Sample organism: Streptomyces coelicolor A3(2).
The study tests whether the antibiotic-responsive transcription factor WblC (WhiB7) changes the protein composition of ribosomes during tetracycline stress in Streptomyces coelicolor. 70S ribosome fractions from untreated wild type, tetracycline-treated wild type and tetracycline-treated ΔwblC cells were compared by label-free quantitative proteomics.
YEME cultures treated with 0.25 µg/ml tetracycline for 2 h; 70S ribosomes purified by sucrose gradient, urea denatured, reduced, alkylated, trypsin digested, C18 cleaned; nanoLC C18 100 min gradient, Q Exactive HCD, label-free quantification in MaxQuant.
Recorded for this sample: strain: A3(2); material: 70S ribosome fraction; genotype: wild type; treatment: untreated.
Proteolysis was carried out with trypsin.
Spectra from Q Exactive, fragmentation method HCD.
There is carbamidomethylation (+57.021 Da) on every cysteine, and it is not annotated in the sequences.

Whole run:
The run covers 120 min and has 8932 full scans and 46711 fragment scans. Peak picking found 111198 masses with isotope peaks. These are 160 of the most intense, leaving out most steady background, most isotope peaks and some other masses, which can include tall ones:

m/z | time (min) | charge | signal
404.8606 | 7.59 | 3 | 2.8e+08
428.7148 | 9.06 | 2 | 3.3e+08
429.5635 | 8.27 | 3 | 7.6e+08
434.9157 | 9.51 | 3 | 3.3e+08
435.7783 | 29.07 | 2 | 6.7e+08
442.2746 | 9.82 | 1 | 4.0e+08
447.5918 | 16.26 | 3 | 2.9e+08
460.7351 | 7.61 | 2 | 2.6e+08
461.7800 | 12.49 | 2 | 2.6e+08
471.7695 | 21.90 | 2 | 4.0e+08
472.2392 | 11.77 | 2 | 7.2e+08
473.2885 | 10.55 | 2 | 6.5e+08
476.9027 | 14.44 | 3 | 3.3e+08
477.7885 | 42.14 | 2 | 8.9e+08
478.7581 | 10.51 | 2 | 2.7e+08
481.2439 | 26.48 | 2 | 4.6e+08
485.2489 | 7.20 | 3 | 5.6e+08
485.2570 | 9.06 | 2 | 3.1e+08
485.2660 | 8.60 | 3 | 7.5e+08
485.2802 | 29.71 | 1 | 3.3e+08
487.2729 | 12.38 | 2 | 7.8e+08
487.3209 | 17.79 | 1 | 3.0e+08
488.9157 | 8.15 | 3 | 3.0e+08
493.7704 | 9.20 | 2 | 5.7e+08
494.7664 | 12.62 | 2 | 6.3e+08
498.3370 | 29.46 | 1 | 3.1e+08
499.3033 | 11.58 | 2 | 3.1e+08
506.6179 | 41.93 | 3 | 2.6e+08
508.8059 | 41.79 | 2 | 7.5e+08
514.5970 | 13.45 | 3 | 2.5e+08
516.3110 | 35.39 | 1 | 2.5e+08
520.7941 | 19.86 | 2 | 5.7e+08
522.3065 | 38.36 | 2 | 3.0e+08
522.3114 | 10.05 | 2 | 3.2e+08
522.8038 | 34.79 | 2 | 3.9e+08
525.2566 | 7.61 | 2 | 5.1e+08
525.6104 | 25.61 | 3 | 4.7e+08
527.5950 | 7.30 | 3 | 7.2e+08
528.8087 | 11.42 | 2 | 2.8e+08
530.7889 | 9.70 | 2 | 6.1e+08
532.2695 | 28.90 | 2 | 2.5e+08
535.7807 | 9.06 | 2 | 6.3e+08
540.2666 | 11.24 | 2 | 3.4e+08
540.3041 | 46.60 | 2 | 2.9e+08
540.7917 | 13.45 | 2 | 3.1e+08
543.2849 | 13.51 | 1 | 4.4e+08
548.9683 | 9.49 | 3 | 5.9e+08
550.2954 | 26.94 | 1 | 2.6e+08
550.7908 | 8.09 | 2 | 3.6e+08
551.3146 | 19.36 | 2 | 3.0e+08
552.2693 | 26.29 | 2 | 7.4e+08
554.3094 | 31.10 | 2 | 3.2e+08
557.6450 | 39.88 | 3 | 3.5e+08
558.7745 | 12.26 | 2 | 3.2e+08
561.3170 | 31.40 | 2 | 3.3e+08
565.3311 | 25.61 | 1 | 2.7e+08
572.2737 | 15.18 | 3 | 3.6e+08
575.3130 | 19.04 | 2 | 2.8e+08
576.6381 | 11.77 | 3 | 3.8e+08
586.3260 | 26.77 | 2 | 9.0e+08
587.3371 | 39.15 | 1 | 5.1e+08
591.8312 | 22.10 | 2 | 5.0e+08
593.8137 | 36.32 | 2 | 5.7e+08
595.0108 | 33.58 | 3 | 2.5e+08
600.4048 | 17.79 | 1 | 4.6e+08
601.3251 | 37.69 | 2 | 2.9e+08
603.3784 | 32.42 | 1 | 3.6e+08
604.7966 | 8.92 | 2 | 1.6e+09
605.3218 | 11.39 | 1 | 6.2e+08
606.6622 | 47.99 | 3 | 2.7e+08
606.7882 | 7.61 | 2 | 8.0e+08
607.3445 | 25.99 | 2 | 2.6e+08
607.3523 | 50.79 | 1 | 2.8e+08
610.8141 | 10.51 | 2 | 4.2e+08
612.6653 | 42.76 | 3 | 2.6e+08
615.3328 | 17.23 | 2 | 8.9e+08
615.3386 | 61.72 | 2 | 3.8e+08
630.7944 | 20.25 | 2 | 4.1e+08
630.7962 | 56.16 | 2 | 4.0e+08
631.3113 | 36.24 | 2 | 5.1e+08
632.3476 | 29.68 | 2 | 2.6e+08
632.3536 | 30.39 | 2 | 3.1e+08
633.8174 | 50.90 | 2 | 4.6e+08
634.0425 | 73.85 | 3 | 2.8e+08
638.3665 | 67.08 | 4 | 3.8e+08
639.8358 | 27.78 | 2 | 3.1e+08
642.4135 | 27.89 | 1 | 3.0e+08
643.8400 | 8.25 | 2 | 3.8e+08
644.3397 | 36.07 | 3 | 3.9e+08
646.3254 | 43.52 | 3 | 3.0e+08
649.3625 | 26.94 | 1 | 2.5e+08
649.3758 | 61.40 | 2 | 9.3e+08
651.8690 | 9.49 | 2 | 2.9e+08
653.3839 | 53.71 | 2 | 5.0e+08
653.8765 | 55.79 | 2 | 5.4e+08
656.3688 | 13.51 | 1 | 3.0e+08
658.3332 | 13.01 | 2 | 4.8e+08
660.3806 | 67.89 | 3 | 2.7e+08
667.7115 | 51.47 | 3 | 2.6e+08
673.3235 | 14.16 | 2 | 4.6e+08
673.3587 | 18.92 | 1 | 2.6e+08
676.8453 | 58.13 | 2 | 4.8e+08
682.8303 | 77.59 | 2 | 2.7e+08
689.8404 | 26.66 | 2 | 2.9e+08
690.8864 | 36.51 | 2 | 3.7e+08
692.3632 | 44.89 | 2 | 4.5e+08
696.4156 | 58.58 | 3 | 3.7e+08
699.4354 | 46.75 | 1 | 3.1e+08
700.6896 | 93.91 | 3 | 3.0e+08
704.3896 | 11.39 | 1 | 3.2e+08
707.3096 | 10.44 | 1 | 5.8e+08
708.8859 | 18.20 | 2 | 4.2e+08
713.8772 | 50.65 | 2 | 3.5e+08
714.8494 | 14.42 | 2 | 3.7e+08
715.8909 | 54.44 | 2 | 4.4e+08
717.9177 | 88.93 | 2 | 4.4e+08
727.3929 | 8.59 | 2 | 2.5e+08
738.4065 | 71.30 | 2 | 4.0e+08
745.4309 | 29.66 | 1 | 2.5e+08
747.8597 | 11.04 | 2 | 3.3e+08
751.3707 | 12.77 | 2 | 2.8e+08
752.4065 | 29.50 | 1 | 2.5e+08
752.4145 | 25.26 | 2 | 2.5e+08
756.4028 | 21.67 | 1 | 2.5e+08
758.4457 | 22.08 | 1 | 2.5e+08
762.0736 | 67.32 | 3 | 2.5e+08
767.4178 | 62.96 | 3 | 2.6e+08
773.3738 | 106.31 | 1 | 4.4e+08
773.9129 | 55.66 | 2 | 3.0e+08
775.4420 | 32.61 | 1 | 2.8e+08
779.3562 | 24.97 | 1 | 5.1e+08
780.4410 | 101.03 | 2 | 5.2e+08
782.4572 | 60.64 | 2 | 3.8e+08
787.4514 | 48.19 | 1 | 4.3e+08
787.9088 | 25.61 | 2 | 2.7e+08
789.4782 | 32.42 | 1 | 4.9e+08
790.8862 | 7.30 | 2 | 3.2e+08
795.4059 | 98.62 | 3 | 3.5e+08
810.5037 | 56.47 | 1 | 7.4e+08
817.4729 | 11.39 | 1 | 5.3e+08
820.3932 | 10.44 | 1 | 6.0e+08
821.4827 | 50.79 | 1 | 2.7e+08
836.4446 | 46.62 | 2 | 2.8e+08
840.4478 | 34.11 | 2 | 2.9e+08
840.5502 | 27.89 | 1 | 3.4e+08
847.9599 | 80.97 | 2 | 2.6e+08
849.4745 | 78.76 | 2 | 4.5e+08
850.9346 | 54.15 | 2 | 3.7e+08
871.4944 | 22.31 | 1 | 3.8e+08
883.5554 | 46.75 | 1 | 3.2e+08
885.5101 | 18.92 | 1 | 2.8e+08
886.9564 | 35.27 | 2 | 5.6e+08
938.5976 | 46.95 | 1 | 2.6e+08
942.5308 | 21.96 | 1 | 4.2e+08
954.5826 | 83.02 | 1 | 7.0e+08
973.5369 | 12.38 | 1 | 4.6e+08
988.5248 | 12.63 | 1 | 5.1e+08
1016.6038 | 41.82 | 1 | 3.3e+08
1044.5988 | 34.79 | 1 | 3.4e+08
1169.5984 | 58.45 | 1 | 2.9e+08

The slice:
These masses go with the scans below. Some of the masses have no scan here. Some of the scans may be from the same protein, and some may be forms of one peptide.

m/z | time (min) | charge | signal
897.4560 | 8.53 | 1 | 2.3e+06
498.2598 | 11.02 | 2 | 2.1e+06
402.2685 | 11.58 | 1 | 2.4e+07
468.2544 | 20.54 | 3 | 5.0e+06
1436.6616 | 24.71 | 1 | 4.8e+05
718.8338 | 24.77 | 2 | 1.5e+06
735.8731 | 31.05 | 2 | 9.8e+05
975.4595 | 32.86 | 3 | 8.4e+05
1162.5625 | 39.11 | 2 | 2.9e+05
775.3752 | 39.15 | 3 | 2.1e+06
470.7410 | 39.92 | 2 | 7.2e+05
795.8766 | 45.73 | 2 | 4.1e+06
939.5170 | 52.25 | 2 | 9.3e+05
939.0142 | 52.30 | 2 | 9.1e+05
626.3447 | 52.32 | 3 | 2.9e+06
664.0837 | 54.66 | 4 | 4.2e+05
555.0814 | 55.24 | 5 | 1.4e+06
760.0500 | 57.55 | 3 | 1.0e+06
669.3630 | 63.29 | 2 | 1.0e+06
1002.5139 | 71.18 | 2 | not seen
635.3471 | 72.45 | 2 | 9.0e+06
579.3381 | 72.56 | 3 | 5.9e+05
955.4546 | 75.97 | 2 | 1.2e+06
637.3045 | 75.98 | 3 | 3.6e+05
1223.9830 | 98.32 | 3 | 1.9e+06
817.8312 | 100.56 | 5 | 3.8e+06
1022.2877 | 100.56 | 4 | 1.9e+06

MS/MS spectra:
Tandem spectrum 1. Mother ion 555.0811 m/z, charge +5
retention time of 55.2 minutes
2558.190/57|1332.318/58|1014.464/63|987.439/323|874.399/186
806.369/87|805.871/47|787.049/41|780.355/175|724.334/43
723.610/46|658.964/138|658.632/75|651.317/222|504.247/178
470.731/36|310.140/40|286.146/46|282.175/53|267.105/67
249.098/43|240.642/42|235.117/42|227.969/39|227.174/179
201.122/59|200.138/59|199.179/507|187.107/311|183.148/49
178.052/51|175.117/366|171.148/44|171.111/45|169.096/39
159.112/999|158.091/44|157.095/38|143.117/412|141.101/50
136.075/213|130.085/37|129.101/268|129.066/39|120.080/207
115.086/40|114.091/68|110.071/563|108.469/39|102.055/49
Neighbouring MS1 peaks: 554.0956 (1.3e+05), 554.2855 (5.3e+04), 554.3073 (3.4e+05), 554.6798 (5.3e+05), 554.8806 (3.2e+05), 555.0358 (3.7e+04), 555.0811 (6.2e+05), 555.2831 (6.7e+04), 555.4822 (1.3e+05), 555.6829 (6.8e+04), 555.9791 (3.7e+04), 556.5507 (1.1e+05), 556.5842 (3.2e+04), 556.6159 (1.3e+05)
Peptide: LLSVVGLNPEHYNRYPHEFSGGQR with an M+2 precursor
ID confidence: 0.90
Lower-ranked matches: none in contention
Source protein: Oligopeptide ABC transporter ATP-binding protein (SCO5480, O86575)
Fragment ions: imm. E at 102.06, imm. H at 110.07, imm. F at 120.08, internal-VG-CO at 129.10, imm. Y at 136.08, internal-GL-CO at 143.12, internal-VG at 157.10, y1-NH3 at 158.09, internal-SV-CO at 159.11, internal-SV-H2O at 169.10, internal-GL at 171.11, y1 at 175.12, internal-SV at 187.11, a2 at 199.18, internal-LS at 201.12, b2 at 227.17, internal-PH at 235.12, internal-EH-H2O at 249.10, internal-EH at 267.11, y2-NH3 at 286.15, y5 at 504.25, y6 at 651.32, y16^3+ at 658.63, y16^3+ 13C at 658.96, y12^2+ at 724.33, y7 at 780.36, y13^2+ at 805.87, y13^2+ 13C at 806.37, y14^2+ at 874.40, y16^2+ at 987.44, y9 at 1014.46

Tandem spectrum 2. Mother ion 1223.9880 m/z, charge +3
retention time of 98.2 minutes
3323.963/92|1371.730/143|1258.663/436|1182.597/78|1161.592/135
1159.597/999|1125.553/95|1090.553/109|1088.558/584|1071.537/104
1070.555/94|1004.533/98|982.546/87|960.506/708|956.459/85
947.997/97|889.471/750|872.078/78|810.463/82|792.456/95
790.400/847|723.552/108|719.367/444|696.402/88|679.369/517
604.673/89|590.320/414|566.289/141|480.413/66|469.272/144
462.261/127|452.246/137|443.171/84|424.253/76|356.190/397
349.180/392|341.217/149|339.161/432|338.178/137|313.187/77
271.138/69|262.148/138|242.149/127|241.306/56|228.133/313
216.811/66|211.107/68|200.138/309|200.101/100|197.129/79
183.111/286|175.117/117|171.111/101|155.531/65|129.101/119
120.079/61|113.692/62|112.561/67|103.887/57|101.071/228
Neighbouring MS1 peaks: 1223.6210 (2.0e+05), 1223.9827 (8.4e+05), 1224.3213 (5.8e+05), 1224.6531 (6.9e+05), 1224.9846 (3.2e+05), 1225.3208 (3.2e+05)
Peptide: PHVAGNSLGGLLALGLGHENLVRSVTALSPAGFWTR with an M+2 precursor
ID confidence: 0.45
Lower-ranked matches: GLAWLDLMTSLGLGGCLADDMGLGKTVTVIALHLR with an M+2 precursor (0.10); IPQPAGGPPPEPPRPPRPPDAGTGTEPALRRGLYR with an M+2 precursor (0.10)
Fragment ions, taking the likeliest candidate: imm. F at 120.08, y1 at 175.12, y6-H2O at 719.37, y10-NH3 at 1088.56, y20-H2O^2+ at 1090.55

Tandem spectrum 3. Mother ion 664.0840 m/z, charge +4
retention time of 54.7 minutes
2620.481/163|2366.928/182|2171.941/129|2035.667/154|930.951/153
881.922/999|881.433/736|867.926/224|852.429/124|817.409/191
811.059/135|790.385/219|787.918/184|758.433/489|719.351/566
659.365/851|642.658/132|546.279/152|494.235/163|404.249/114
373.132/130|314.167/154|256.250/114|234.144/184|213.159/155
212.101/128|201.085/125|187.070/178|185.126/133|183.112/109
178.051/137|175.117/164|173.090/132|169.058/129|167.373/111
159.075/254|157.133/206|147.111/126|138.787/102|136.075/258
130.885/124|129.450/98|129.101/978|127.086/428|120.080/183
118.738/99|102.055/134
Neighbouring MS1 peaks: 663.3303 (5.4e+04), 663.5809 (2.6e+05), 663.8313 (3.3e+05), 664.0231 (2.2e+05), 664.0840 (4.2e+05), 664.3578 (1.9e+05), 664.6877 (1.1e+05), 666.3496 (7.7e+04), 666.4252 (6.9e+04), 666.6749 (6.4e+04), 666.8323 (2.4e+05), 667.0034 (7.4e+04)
Peptide: IAEMLEGRRDQYVAEVADAEGLSK with an M+3 precursor
ID confidence: 0.90
Lower-ranked matches: none in contention
Source protein: Aldehyde dehydrogenase (SCO4912, Q9EWV0)
Fragment ions: imm. E at 102.06, y1-H2O at 129.10, imm. Y at 136.08, y1 at 147.11, a2 at 157.13, b2 at 185.13, y2 at 234.14, b3 at 314.17, internal-DAEG at 373.13, y4 at 404.25, y7 at 719.35, y8 at 790.39, b15^2+ at 881.43, b16^2+ at 930.95

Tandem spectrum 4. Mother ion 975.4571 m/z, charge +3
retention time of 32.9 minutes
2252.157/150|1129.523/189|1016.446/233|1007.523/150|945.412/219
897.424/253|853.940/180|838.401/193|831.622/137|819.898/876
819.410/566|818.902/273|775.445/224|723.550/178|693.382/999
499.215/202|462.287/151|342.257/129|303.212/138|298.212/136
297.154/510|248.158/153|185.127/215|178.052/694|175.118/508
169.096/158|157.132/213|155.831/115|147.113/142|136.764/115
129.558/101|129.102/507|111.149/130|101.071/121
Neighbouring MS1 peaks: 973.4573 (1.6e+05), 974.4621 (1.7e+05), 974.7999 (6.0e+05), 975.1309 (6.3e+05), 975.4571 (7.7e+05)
Peptide: SDEAKDEAVAIPAQ(deam)SDGTESTSAGAATLTK with an M+2 precursor
ID confidence: 0.55
Lower-ranked matches: none in contention
Source protein: Oligopeptide ABC transporter ATP-binding protein (SCO5480, O86575), if the peptide is right
Fragment ions: y1-H2O at 129.10, y1 at 147.11, y2 at 248.16, y4 at 462.29, y19^2+ at 897.42, b9 at 945.41, y11 at 1007.52, b10 at 1016.45, b11 at 1129.52

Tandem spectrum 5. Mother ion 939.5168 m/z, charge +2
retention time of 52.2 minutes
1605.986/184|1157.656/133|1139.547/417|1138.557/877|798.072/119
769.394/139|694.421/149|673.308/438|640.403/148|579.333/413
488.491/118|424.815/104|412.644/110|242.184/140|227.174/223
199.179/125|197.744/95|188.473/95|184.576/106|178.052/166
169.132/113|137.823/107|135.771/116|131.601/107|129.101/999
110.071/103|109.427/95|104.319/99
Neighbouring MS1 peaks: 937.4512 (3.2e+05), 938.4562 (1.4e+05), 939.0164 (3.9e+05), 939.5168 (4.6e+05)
Peptide: ILLKGDVPSPIAPPSGCR with an M+1 precursor
ID confidence: 0.90
Lower-ranked matches: none in contention
Source protein: Oligopeptide ABC transporter ATP-binding protein (SCO5480, O86575)
Fragment ions: a2 at 199.18, b2 at 227.17, b6 at 640.40, y6 at 673.31, y15^2+ at 769.39, y11 at 1138.56

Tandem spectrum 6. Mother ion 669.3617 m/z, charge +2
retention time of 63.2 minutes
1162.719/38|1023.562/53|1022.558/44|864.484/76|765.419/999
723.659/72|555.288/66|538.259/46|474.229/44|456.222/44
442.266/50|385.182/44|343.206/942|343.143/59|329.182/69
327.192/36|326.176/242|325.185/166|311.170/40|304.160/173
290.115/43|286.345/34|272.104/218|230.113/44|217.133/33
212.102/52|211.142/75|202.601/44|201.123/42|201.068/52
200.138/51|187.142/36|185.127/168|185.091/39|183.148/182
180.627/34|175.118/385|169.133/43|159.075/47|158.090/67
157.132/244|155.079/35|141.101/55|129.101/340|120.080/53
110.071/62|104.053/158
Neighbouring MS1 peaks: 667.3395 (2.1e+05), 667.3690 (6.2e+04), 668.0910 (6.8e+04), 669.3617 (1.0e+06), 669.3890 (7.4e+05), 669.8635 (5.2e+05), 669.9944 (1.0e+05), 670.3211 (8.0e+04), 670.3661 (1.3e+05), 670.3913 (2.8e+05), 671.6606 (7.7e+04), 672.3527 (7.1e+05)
Peptide: ALMSAVPIPDPAR
ID confidence: 0.99
Lower-ranked matches: none in contention
Source protein: Oligopeptide ABC transporter ATP-binding protein (SCO5480, O86575)
Fragment ions: imm. M at 104.05, a2 at 157.13, y1-NH3 at 158.09, internal-SA at 159.08, y1 at 175.12, internal-PI-CO at 183.15, b2 at 185.13, internal-PI at 211.14, internal-MSA-H2O at 272.10, internal-MSA at 290.12, y3-NH3 at 326.18, y3 at 343.21, b4-H2O at 385.18, b5-H2O at 456.22, b5 at 474.23, y5-NH3 at 538.26, y5 at 555.29, y7 at 765.42, y8 at 864.48, y10 at 1022.56, y10 13C at 1023.56

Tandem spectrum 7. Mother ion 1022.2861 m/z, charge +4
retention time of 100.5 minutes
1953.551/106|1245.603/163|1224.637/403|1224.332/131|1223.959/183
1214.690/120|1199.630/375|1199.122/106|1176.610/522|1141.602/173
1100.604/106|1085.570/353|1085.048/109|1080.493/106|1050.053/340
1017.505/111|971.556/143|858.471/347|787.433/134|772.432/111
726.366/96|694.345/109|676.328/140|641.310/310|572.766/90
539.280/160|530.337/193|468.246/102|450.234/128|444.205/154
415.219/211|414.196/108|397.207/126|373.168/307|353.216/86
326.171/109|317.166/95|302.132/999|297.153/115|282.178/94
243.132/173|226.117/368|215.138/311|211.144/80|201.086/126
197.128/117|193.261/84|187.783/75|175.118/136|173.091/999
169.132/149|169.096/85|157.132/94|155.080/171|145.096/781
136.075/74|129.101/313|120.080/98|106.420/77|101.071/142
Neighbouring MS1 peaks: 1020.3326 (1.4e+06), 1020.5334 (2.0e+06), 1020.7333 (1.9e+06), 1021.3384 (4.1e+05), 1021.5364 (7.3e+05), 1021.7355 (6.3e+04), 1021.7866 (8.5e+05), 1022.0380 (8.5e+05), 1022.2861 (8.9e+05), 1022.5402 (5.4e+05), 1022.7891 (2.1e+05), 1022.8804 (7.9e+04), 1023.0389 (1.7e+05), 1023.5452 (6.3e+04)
Peptide: TAEIAAPLAAHQDVNAIDLAGAGEELAKELEIAAADNLKR with an M+3 precursor
ID confidence: 0.85
Lower-ranked matches: none in contention
Source protein: Aldehyde dehydrogenase (SCO4912, Q9EWV0)
Fragment ions: imm. Q at 101.07, a2 at 145.10, b2-H2O at 155.08, b2 at 173.09, y1 at 175.12, internal-APL at 282.18, b3 at 302.13, internal-IAAP at 353.22, b4-H2O at 397.21, internal-NAID at 414.20, b4 at 415.22, b5-H2O at 468.25, y4 at 530.34, b6-H2O at 539.28, y7 at 787.43, y8 at 858.47, y9 at 971.56, y10 at 1100.60, y22^2+ at 1141.60, y23^2+ at 1199.12, y23^2+ 13C at 1199.63

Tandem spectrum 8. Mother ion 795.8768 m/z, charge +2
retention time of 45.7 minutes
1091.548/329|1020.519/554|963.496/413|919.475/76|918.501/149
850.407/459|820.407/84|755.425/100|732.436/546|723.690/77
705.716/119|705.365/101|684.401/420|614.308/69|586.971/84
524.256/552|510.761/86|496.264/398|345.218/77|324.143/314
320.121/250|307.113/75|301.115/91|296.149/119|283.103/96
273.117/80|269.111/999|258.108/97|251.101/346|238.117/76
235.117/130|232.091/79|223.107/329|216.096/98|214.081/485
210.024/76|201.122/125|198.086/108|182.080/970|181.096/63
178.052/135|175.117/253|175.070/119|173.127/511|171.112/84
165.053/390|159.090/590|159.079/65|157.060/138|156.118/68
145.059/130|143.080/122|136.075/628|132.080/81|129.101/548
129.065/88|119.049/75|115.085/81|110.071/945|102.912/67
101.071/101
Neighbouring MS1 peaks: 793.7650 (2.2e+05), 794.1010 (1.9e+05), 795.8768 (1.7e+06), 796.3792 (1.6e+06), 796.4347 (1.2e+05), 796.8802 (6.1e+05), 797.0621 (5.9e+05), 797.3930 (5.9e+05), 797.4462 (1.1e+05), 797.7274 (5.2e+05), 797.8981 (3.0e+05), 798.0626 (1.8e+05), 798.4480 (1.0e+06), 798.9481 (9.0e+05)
Peptide: TVWHPTGALGASGSSY
ID confidence: 0.99
Lower-ranked matches: none in contention
Source protein: Aldehyde dehydrogenase (SCO4912, Q9EWV0)
Fragment ions: internal-GA-CO at 101.07, imm. H at 110.07, internal-GA at 129.07, imm. Y at 136.08, internal-SG at 145.06, internal-SS-H2O at 157.06, imm. W at 159.09, internal-LG at 171.11, a2 at 173.13, internal-SS at 175.07, y1 at 182.08, internal-GAS-H2O at 198.09, b2 at 201.12, internal-SGS-H2O at 214.08, internal-GAS at 216.10, internal-SGS at 232.09, internal-HP at 235.12, y2-H2O at 251.10, y2 at 269.11, internal-GASG at 273.12, internal-WH-CO at 296.15, internal-WH at 324.14, a4 at 496.26, b10^2+ at 510.76, b4 at 524.26, b8 at 850.41, b9 at 963.50, b10 at 1020.52, b11 at 1091.55

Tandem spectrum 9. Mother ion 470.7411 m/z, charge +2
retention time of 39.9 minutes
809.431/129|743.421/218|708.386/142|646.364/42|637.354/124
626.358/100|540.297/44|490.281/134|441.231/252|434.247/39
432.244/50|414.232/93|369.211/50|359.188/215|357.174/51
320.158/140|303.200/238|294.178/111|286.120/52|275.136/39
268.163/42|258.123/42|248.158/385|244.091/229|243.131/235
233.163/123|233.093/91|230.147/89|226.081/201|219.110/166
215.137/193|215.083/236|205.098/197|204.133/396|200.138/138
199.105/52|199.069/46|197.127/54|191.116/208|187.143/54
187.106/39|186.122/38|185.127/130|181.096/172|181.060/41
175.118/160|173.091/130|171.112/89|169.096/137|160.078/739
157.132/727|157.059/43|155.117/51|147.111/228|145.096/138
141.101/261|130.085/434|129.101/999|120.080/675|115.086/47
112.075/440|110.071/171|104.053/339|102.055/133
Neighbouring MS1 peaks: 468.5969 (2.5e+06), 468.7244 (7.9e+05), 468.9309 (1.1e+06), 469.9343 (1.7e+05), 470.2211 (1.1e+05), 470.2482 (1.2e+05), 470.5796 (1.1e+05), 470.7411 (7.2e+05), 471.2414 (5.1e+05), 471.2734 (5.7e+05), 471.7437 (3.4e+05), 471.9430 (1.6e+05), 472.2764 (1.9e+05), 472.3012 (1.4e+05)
Peptide: MTAFLETK
ID confidence: 0.99
Lower-ranked matches: none in contention
Source protein: Aldehyde dehydrogenase (SCO4912, Q9EWV0)
Fragment ions: imm. E at 102.06, imm. M at 104.05, imm. F at 120.08, y1-H2O at 129.10, y1-NH3 at 130.09, y1 at 147.11, a2 at 205.10, b2-H2O at 215.08, y2-H2O at 230.15, b2 at 233.09, y2 at 248.16, b3-H2O at 286.12, internal-TAF at 320.16, y3-H2O at 359.19, y4 at 490.28, y5 at 637.35, y6 at 708.39, y7 at 809.43

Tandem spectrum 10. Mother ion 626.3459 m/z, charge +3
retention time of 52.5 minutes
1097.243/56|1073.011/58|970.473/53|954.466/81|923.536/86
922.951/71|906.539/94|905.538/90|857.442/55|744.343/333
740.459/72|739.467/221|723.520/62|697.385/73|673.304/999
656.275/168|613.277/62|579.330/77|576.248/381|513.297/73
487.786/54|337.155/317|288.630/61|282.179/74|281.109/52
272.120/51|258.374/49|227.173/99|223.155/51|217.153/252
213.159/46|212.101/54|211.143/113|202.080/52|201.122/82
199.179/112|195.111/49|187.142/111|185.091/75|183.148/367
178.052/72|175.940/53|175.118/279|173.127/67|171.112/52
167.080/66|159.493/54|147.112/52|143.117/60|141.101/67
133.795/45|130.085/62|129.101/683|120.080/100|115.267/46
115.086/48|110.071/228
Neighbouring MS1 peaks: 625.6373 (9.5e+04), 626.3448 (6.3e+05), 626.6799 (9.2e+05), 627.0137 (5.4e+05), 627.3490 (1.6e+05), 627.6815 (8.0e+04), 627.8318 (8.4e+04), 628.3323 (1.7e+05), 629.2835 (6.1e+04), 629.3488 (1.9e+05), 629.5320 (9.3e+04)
Peptide: ILLKGDVPSPIAPPSGCR
ID confidence: 0.90
Lower-ranked matches: none in contention
Source protein: Oligopeptide ABC transporter ATP-binding protein (SCO5480, O86575)
Fragment ions: internal-PS-H2O at 167.08, y1 at 175.12, internal-PI-CO at 183.15, internal-PS at 185.09, internal-PP at 195.11, a2 at 199.18, internal-PI at 211.14, b2 at 227.17, internal-GDV at 272.12, internal-PIA at 282.18, y5^2+ at 288.63, y6^2+ at 337.16, y5 at 576.25, y6-NH3 at 656.28, y6 at 673.30, b7 at 739.47, y7 at 744.34, b9-H2O at 905.54, b9-H2O 13C at 906.54, b9 at 923.54, y9 at 954.47

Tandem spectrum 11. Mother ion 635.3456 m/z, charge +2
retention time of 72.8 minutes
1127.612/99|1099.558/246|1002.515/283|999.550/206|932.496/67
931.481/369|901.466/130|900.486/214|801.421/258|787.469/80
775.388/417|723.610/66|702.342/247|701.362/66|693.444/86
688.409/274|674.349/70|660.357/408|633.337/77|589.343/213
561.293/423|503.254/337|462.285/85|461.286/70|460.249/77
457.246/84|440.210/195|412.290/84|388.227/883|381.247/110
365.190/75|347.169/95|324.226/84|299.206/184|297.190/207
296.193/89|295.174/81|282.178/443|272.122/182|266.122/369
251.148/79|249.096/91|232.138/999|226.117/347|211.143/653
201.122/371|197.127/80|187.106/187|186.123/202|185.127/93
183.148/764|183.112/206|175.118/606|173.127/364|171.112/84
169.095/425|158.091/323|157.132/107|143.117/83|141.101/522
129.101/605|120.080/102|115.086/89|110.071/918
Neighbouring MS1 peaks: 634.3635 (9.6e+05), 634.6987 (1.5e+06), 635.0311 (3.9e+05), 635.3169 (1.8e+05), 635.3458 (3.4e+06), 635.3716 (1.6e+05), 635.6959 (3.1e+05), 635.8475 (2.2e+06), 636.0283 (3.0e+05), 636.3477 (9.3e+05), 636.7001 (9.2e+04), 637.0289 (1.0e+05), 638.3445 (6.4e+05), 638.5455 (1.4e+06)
Peptide: AAGAVVAVGQVDGR
ID confidence: 0.98
Lower-ranked matches: none in contention
Source protein: F420H(2)-dependent biliverdin reductase (SCO0838, Q9XA87)
Fragment ions: a2 at 115.09, y1-NH3 at 158.09, y1 at 175.12, y2 at 232.14, y3 at 347.17, y8 at 801.42, y9 at 900.49, y10 at 999.55, y12 at 1127.61

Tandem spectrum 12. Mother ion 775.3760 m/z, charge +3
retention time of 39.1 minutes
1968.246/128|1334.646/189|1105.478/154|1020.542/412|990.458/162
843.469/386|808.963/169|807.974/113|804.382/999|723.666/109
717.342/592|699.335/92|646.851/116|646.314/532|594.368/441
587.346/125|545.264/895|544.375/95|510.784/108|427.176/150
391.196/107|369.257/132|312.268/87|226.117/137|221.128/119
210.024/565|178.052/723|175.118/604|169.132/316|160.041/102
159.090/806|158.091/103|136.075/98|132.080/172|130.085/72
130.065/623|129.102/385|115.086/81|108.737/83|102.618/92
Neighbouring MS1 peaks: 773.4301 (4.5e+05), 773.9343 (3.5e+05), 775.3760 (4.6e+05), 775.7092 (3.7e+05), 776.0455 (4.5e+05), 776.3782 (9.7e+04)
Peptide: VLRPQPVDDAGADWSATPGTDR
ID confidence: 0.99
Lower-ranked matches: none in contention
Source protein: Aldehyde dehydrogenase (SCO4912, Q9EWV0)
Fragment ions: y1-NH3 at 158.09, imm. W at 159.09, y1 at 175.12, internal-PQ at 226.12, b3 at 369.26, y3 at 391.20, internal-PVDD at 427.18, b9^2+ at 510.78, y5 at 545.26, b5 at 594.37, y6 at 646.31, y7-H2O at 699.34, y7 at 717.34, y8 at 804.38, y9 at 990.46, b9 at 1020.54, y10 at 1105.48, b13 at 1334.65

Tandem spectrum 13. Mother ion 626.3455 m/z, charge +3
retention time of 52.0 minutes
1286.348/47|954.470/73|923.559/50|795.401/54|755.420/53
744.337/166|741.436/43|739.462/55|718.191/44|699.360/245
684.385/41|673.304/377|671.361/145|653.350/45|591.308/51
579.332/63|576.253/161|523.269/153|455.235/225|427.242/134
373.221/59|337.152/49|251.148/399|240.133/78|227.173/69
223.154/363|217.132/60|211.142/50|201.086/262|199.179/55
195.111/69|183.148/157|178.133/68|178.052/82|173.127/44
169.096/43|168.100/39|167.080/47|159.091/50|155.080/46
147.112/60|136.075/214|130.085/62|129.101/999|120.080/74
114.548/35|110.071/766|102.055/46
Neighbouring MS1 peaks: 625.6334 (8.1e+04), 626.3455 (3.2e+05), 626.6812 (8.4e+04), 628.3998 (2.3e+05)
The same precursor as scan 10. The peaks in common include scan 10's b2, b7, y5, y6, y6^2+, y7 and y9.
Peptide: ILLKGDVPSPIAPPSGCR
ID confidence: 0.90
Lower-ranked matches: none in contention
Source protein: Oligopeptide ABC transporter ATP-binding protein (SCO5480, O86575)
Fragment ions: a2 at 199.18, b2 at 227.17, y6^2+ at 337.15, y5 at 576.25, y6 at 673.30, b7 at 739.46, y7 at 744.34, b9 at 923.56, y9 at 954.47

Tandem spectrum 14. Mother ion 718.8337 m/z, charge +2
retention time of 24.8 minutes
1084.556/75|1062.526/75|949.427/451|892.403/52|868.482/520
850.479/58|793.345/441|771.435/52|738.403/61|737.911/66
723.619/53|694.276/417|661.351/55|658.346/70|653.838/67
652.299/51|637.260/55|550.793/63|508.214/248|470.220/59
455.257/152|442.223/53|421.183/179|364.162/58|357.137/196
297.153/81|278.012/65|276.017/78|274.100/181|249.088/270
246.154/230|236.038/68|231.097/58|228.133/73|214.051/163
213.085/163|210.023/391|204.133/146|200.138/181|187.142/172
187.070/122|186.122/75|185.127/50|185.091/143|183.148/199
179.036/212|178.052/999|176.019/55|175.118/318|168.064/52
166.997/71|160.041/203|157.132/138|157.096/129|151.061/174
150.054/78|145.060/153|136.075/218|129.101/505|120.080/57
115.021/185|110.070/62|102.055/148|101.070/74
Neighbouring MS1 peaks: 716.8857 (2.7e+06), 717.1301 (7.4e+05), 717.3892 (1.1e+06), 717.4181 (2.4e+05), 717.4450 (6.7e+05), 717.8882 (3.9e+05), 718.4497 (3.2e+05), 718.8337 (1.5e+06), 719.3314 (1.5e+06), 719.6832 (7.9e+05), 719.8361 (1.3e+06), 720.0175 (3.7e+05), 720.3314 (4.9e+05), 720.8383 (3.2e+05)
Peptide: SGETLGVVGESGCGK
ID confidence: 0.99
Lower-ranked matches: none in contention
Source protein: Oligopeptide ABC transporter ATP-binding protein (SCO5480, O86575)
Fragment ions: imm. E at 102.06, y1-H2O at 129.10, b2 at 145.06, y2-H2O at 186.12, y2 at 204.13, b3 at 274.10, b4-H2O at 357.14, y3 at 364.16, y4 at 421.18, b5-H2O at 470.22, y5 at 508.21, y6 at 637.26, y7 at 694.28, y8 at 793.35, y9 at 892.40, y10 at 949.43, y11 at 1062.53

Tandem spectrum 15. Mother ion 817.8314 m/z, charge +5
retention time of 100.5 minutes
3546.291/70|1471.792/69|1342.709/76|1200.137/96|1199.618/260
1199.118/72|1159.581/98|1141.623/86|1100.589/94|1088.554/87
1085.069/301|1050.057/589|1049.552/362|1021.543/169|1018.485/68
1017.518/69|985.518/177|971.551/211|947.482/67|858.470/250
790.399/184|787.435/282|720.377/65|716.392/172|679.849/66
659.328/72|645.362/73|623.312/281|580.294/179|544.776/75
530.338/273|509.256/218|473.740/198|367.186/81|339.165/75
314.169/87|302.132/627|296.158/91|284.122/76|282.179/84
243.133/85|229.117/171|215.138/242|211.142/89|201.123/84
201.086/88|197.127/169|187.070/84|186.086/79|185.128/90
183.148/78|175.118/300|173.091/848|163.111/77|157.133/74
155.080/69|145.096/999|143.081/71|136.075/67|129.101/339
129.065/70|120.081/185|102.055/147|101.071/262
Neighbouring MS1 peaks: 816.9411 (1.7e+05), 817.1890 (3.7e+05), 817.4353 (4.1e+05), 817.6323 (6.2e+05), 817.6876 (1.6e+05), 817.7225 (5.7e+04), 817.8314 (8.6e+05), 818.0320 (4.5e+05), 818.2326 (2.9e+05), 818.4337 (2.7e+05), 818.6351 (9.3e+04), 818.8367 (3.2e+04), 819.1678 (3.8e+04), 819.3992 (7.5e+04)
Peptide: TAEIAAPLAAHQDVNAIDLAGAGEELAKELEIAAADNLKR with an M+2 precursor
ID confidence: 0.85
Lower-ranked matches: none in contention
Source protein: Aldehyde dehydrogenase (SCO4912, Q9EWV0)
Fragment ions: imm. Q at 101.07, imm. E at 102.06, internal-AG at 129.07, internal-AA at 143.08, a2 at 145.10, b2-H2O at 155.08, internal-IA-CO at 157.13, b2 at 173.09, y1 at 175.12, internal-PL-CO at 183.15, internal-IA at 185.13, internal-NA at 186.09, internal-GE at 187.07, internal-AE at 201.09, internal-ID-CO at 201.12, internal-PL at 211.14, internal-EI-CO at 215.14, internal-ID at 229.12, internal-EI at 243.13, internal-APL at 282.18, b3-H2O at 284.12, internal-AEI-H2O at 296.16, b3 at 302.13, internal-AEI at 314.17, y4 at 530.34, y5 at 645.36, y6 at 716.39, y7 at 787.44, y8 at 858.47, y9 at 971.55, y18^2+ at 985.52, y20^2+ at 1049.55, y20^2+ 13C at 1050.06, y21^2+ at 1085.07, y10 at 1100.59, y22^2+ at 1141.62, y23^2+ at 1199.12, y23^2+ 13C at 1199.62, y12 at 1342.71

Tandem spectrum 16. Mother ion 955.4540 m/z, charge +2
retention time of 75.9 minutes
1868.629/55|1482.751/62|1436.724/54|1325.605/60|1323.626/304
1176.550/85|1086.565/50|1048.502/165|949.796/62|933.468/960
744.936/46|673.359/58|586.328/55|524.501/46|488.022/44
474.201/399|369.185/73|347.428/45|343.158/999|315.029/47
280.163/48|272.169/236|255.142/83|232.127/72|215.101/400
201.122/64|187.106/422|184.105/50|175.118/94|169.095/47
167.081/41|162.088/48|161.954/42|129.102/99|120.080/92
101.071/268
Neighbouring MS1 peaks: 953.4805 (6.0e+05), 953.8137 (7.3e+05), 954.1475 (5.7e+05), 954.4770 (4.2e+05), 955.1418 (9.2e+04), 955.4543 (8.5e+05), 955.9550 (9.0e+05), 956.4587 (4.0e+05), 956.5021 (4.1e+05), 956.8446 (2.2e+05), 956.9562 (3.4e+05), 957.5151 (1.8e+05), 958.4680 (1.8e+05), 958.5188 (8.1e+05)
Peptide: DVQMIFQDPYSSLNPR
ID confidence: 0.99
Lower-ranked matches: none in contention
Source protein: Oligopeptide ABC transporter ATP-binding protein (SCO5480, O86575)
Fragment ions: imm. Q at 101.07, imm. F at 120.08, y1 at 175.12, a2 at 187.11, internal-SL at 201.12, b2 at 215.10, y2-NH3 at 255.14, y2 at 272.17, b3 at 343.16, y3-NH3 at 369.19, b4 at 474.20, y5 at 586.33, y6 at 673.36, y8 at 933.47, y9 at 1048.50, y10 at 1176.55, y11 at 1323.63, y12 at 1436.72

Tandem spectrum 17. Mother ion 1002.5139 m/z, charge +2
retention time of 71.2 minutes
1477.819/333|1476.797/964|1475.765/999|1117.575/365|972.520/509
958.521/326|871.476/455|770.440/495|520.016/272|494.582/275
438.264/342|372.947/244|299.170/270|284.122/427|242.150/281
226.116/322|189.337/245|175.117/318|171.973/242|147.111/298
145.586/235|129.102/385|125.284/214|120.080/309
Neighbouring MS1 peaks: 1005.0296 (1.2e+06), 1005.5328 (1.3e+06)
Peptide: no peptide assigned

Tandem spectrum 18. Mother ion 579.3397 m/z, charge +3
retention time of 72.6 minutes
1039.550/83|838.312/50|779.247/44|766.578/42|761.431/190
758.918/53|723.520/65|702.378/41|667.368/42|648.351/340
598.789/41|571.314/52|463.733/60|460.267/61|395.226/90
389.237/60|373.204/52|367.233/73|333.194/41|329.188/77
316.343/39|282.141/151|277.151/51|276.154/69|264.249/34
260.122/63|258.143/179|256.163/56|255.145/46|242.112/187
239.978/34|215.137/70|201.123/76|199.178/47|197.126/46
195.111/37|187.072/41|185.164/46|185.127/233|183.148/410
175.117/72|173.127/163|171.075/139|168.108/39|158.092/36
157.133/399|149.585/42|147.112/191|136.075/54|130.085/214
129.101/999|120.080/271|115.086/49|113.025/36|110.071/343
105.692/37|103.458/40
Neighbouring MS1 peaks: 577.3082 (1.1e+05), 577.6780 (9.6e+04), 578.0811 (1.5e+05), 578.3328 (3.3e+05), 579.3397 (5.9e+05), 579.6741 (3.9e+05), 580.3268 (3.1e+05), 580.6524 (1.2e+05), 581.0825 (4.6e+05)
Peptide: no peptide assigned

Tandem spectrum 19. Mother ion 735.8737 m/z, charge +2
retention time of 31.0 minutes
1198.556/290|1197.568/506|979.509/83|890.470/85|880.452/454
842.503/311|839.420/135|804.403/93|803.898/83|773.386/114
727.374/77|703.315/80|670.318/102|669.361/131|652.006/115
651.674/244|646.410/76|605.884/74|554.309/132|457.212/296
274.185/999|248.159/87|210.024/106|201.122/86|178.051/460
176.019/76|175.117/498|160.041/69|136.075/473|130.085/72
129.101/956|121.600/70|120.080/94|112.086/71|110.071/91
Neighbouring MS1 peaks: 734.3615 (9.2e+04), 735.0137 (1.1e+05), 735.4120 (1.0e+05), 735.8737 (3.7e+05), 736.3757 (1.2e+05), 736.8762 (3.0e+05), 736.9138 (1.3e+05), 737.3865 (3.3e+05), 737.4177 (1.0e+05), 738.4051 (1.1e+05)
Peptide: NRADVLVGPCDVR
ID confidence: 0.90
Lower-ranked matches: none in contention
Source protein: Uncharacterized protein (SCO0730, Q9EWU1)
Fragment ions: imm. R-NH3 at 112.09, y1 at 175.12, y2 at 274.19, b4 at 457.21, b6 at 669.36, y6 at 703.32, b11 at 1197.57

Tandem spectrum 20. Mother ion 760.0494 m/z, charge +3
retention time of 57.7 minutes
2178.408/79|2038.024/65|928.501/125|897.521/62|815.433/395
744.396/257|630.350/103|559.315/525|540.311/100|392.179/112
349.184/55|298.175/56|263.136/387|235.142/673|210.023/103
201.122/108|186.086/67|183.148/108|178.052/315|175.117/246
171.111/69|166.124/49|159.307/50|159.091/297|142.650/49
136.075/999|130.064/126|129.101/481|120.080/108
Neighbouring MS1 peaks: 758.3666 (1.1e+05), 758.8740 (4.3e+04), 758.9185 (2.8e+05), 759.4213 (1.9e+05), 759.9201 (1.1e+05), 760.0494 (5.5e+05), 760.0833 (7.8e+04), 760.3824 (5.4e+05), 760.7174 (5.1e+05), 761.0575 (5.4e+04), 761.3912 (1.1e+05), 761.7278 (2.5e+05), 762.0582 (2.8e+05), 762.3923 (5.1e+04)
Peptide: VYEVTDSKQNWLANAPLSSR
ID confidence: 0.90
Lower-ranked matches: none in contention
Source protein: Aldehyde dehydrogenase (SCO4912, Q9EWV0)
Fragment ions: imm. Y at 136.08, imm. W at 159.09, y1 at 175.12, internal-AN at 186.09, internal-VT at 201.12, a2 at 235.14, b2 at 263.14, internal-PLS at 298.18, y3 at 349.18, b3 at 392.18, y5 at 559.32, y6 at 630.35, y7 at 744.40, y8 at 815.43, y9 at 928.50

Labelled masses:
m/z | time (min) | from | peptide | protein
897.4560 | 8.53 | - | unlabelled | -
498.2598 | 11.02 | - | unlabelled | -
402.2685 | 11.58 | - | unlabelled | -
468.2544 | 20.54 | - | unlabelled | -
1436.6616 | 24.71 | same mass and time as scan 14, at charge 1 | SGETLGVVGESGCGK | Oligopeptide ABC transporter ATP-binding protein (O86575)
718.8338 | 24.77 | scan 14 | SGETLGVVGESGCGK | Oligopeptide ABC transporter ATP-binding protein (O86575)
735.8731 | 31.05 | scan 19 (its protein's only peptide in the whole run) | NRADVLVGPCDVR | Uncharacterized protein (Q9EWU1) (rests on one peptide)
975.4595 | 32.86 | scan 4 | SDEAKDEAVAIPAQ(deam)SDGTESTSAGAATLTK with an M+2 precursor (uncertain) | Oligopeptide ABC transporter ATP-binding protein (O86575), if the peptide is right
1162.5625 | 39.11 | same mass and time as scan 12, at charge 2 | VLRPQPVDDAGADWSATPGTDR | Aldehyde dehydrogenase (Q9EWV0)
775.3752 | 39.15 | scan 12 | VLRPQPVDDAGADWSATPGTDR | Aldehyde dehydrogenase (Q9EWV0)
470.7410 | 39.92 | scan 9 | MTAFLETK | Aldehyde dehydrogenase (Q9EWV0)
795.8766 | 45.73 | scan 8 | TVWHPTGALGASGSSY | Aldehyde dehydrogenase (Q9EWV0)
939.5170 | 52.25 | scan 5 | ILLKGDVPSPIAPPSGCR with an M+1 precursor | Oligopeptide ABC transporter ATP-binding protein (O86575)
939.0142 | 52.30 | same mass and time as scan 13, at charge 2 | ILLKGDVPSPIAPPSGCR | Oligopeptide ABC transporter ATP-binding protein (O86575)
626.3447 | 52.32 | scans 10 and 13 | ILLKGDVPSPIAPPSGCR | Oligopeptide ABC transporter ATP-binding protein (O86575)
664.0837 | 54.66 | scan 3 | IAEMLEGRRDQYVAEVADAEGLSK with an M+3 precursor | Aldehyde dehydrogenase (Q9EWV0)
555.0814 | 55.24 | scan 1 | LLSVVGLNPEHYNRYPHEFSGGQR with an M+2 precursor | Oligopeptide ABC transporter ATP-binding protein (O86575)
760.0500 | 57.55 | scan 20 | VYEVTDSKQNWLANAPLSSR | Aldehyde dehydrogenase (Q9EWV0)
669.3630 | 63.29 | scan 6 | ALMSAVPIPDPAR | Oligopeptide ABC transporter ATP-binding protein (O86575)
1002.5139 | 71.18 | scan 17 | unlabelled | -
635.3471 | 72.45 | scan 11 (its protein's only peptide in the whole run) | AAGAVVAVGQVDGR | F420H(2)-dependent biliverdin reductase (Q9XA87) (rests on one peptide)
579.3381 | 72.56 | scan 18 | unlabelled | -
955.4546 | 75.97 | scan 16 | DVQMIFQDPYSSLNPR | Oligopeptide ABC transporter ATP-binding protein (O86575)
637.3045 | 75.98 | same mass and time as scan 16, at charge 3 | DVQMIFQDPYSSLNPR | Oligopeptide ABC transporter ATP-binding protein (O86575)
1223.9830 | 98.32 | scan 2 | PHVAGNSLGGLLALGLGHENLVRSVTALSPAGFWTR with an M+2 precursor (only a guess) | -
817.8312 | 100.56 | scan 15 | TAEIAAPLAAHQDVNAIDLAGAGEELAKELEIAAADNLKR with an M+2 precursor | Aldehyde dehydrogenase (Q9EWV0)
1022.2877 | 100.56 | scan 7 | TAEIAAPLAAHQDVNAIDLAGAGEELAKELEIAAADNLKR with an M+3 precursor | Aldehyde dehydrogenase (Q9EWV0)

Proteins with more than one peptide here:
- Scans 1, 5, 6, 10, 13, 14 and 16: 5 peptides of Oligopeptide ABC transporter ATP-binding protein (SCO5480, O86575). These scans cover residues 75-89, 128-143, 172-195, 288-300 and 308-325 of its 496 residues. Scan 4 may belong here too.
- Scans 3, 7, 8, 9, 12, 15 and 20: 6 peptides of Aldehyde dehydrogenase (SCO4912, Q9EWV0). These scans cover residues 21-40, 72-95 and 208-293 of its 293 residues.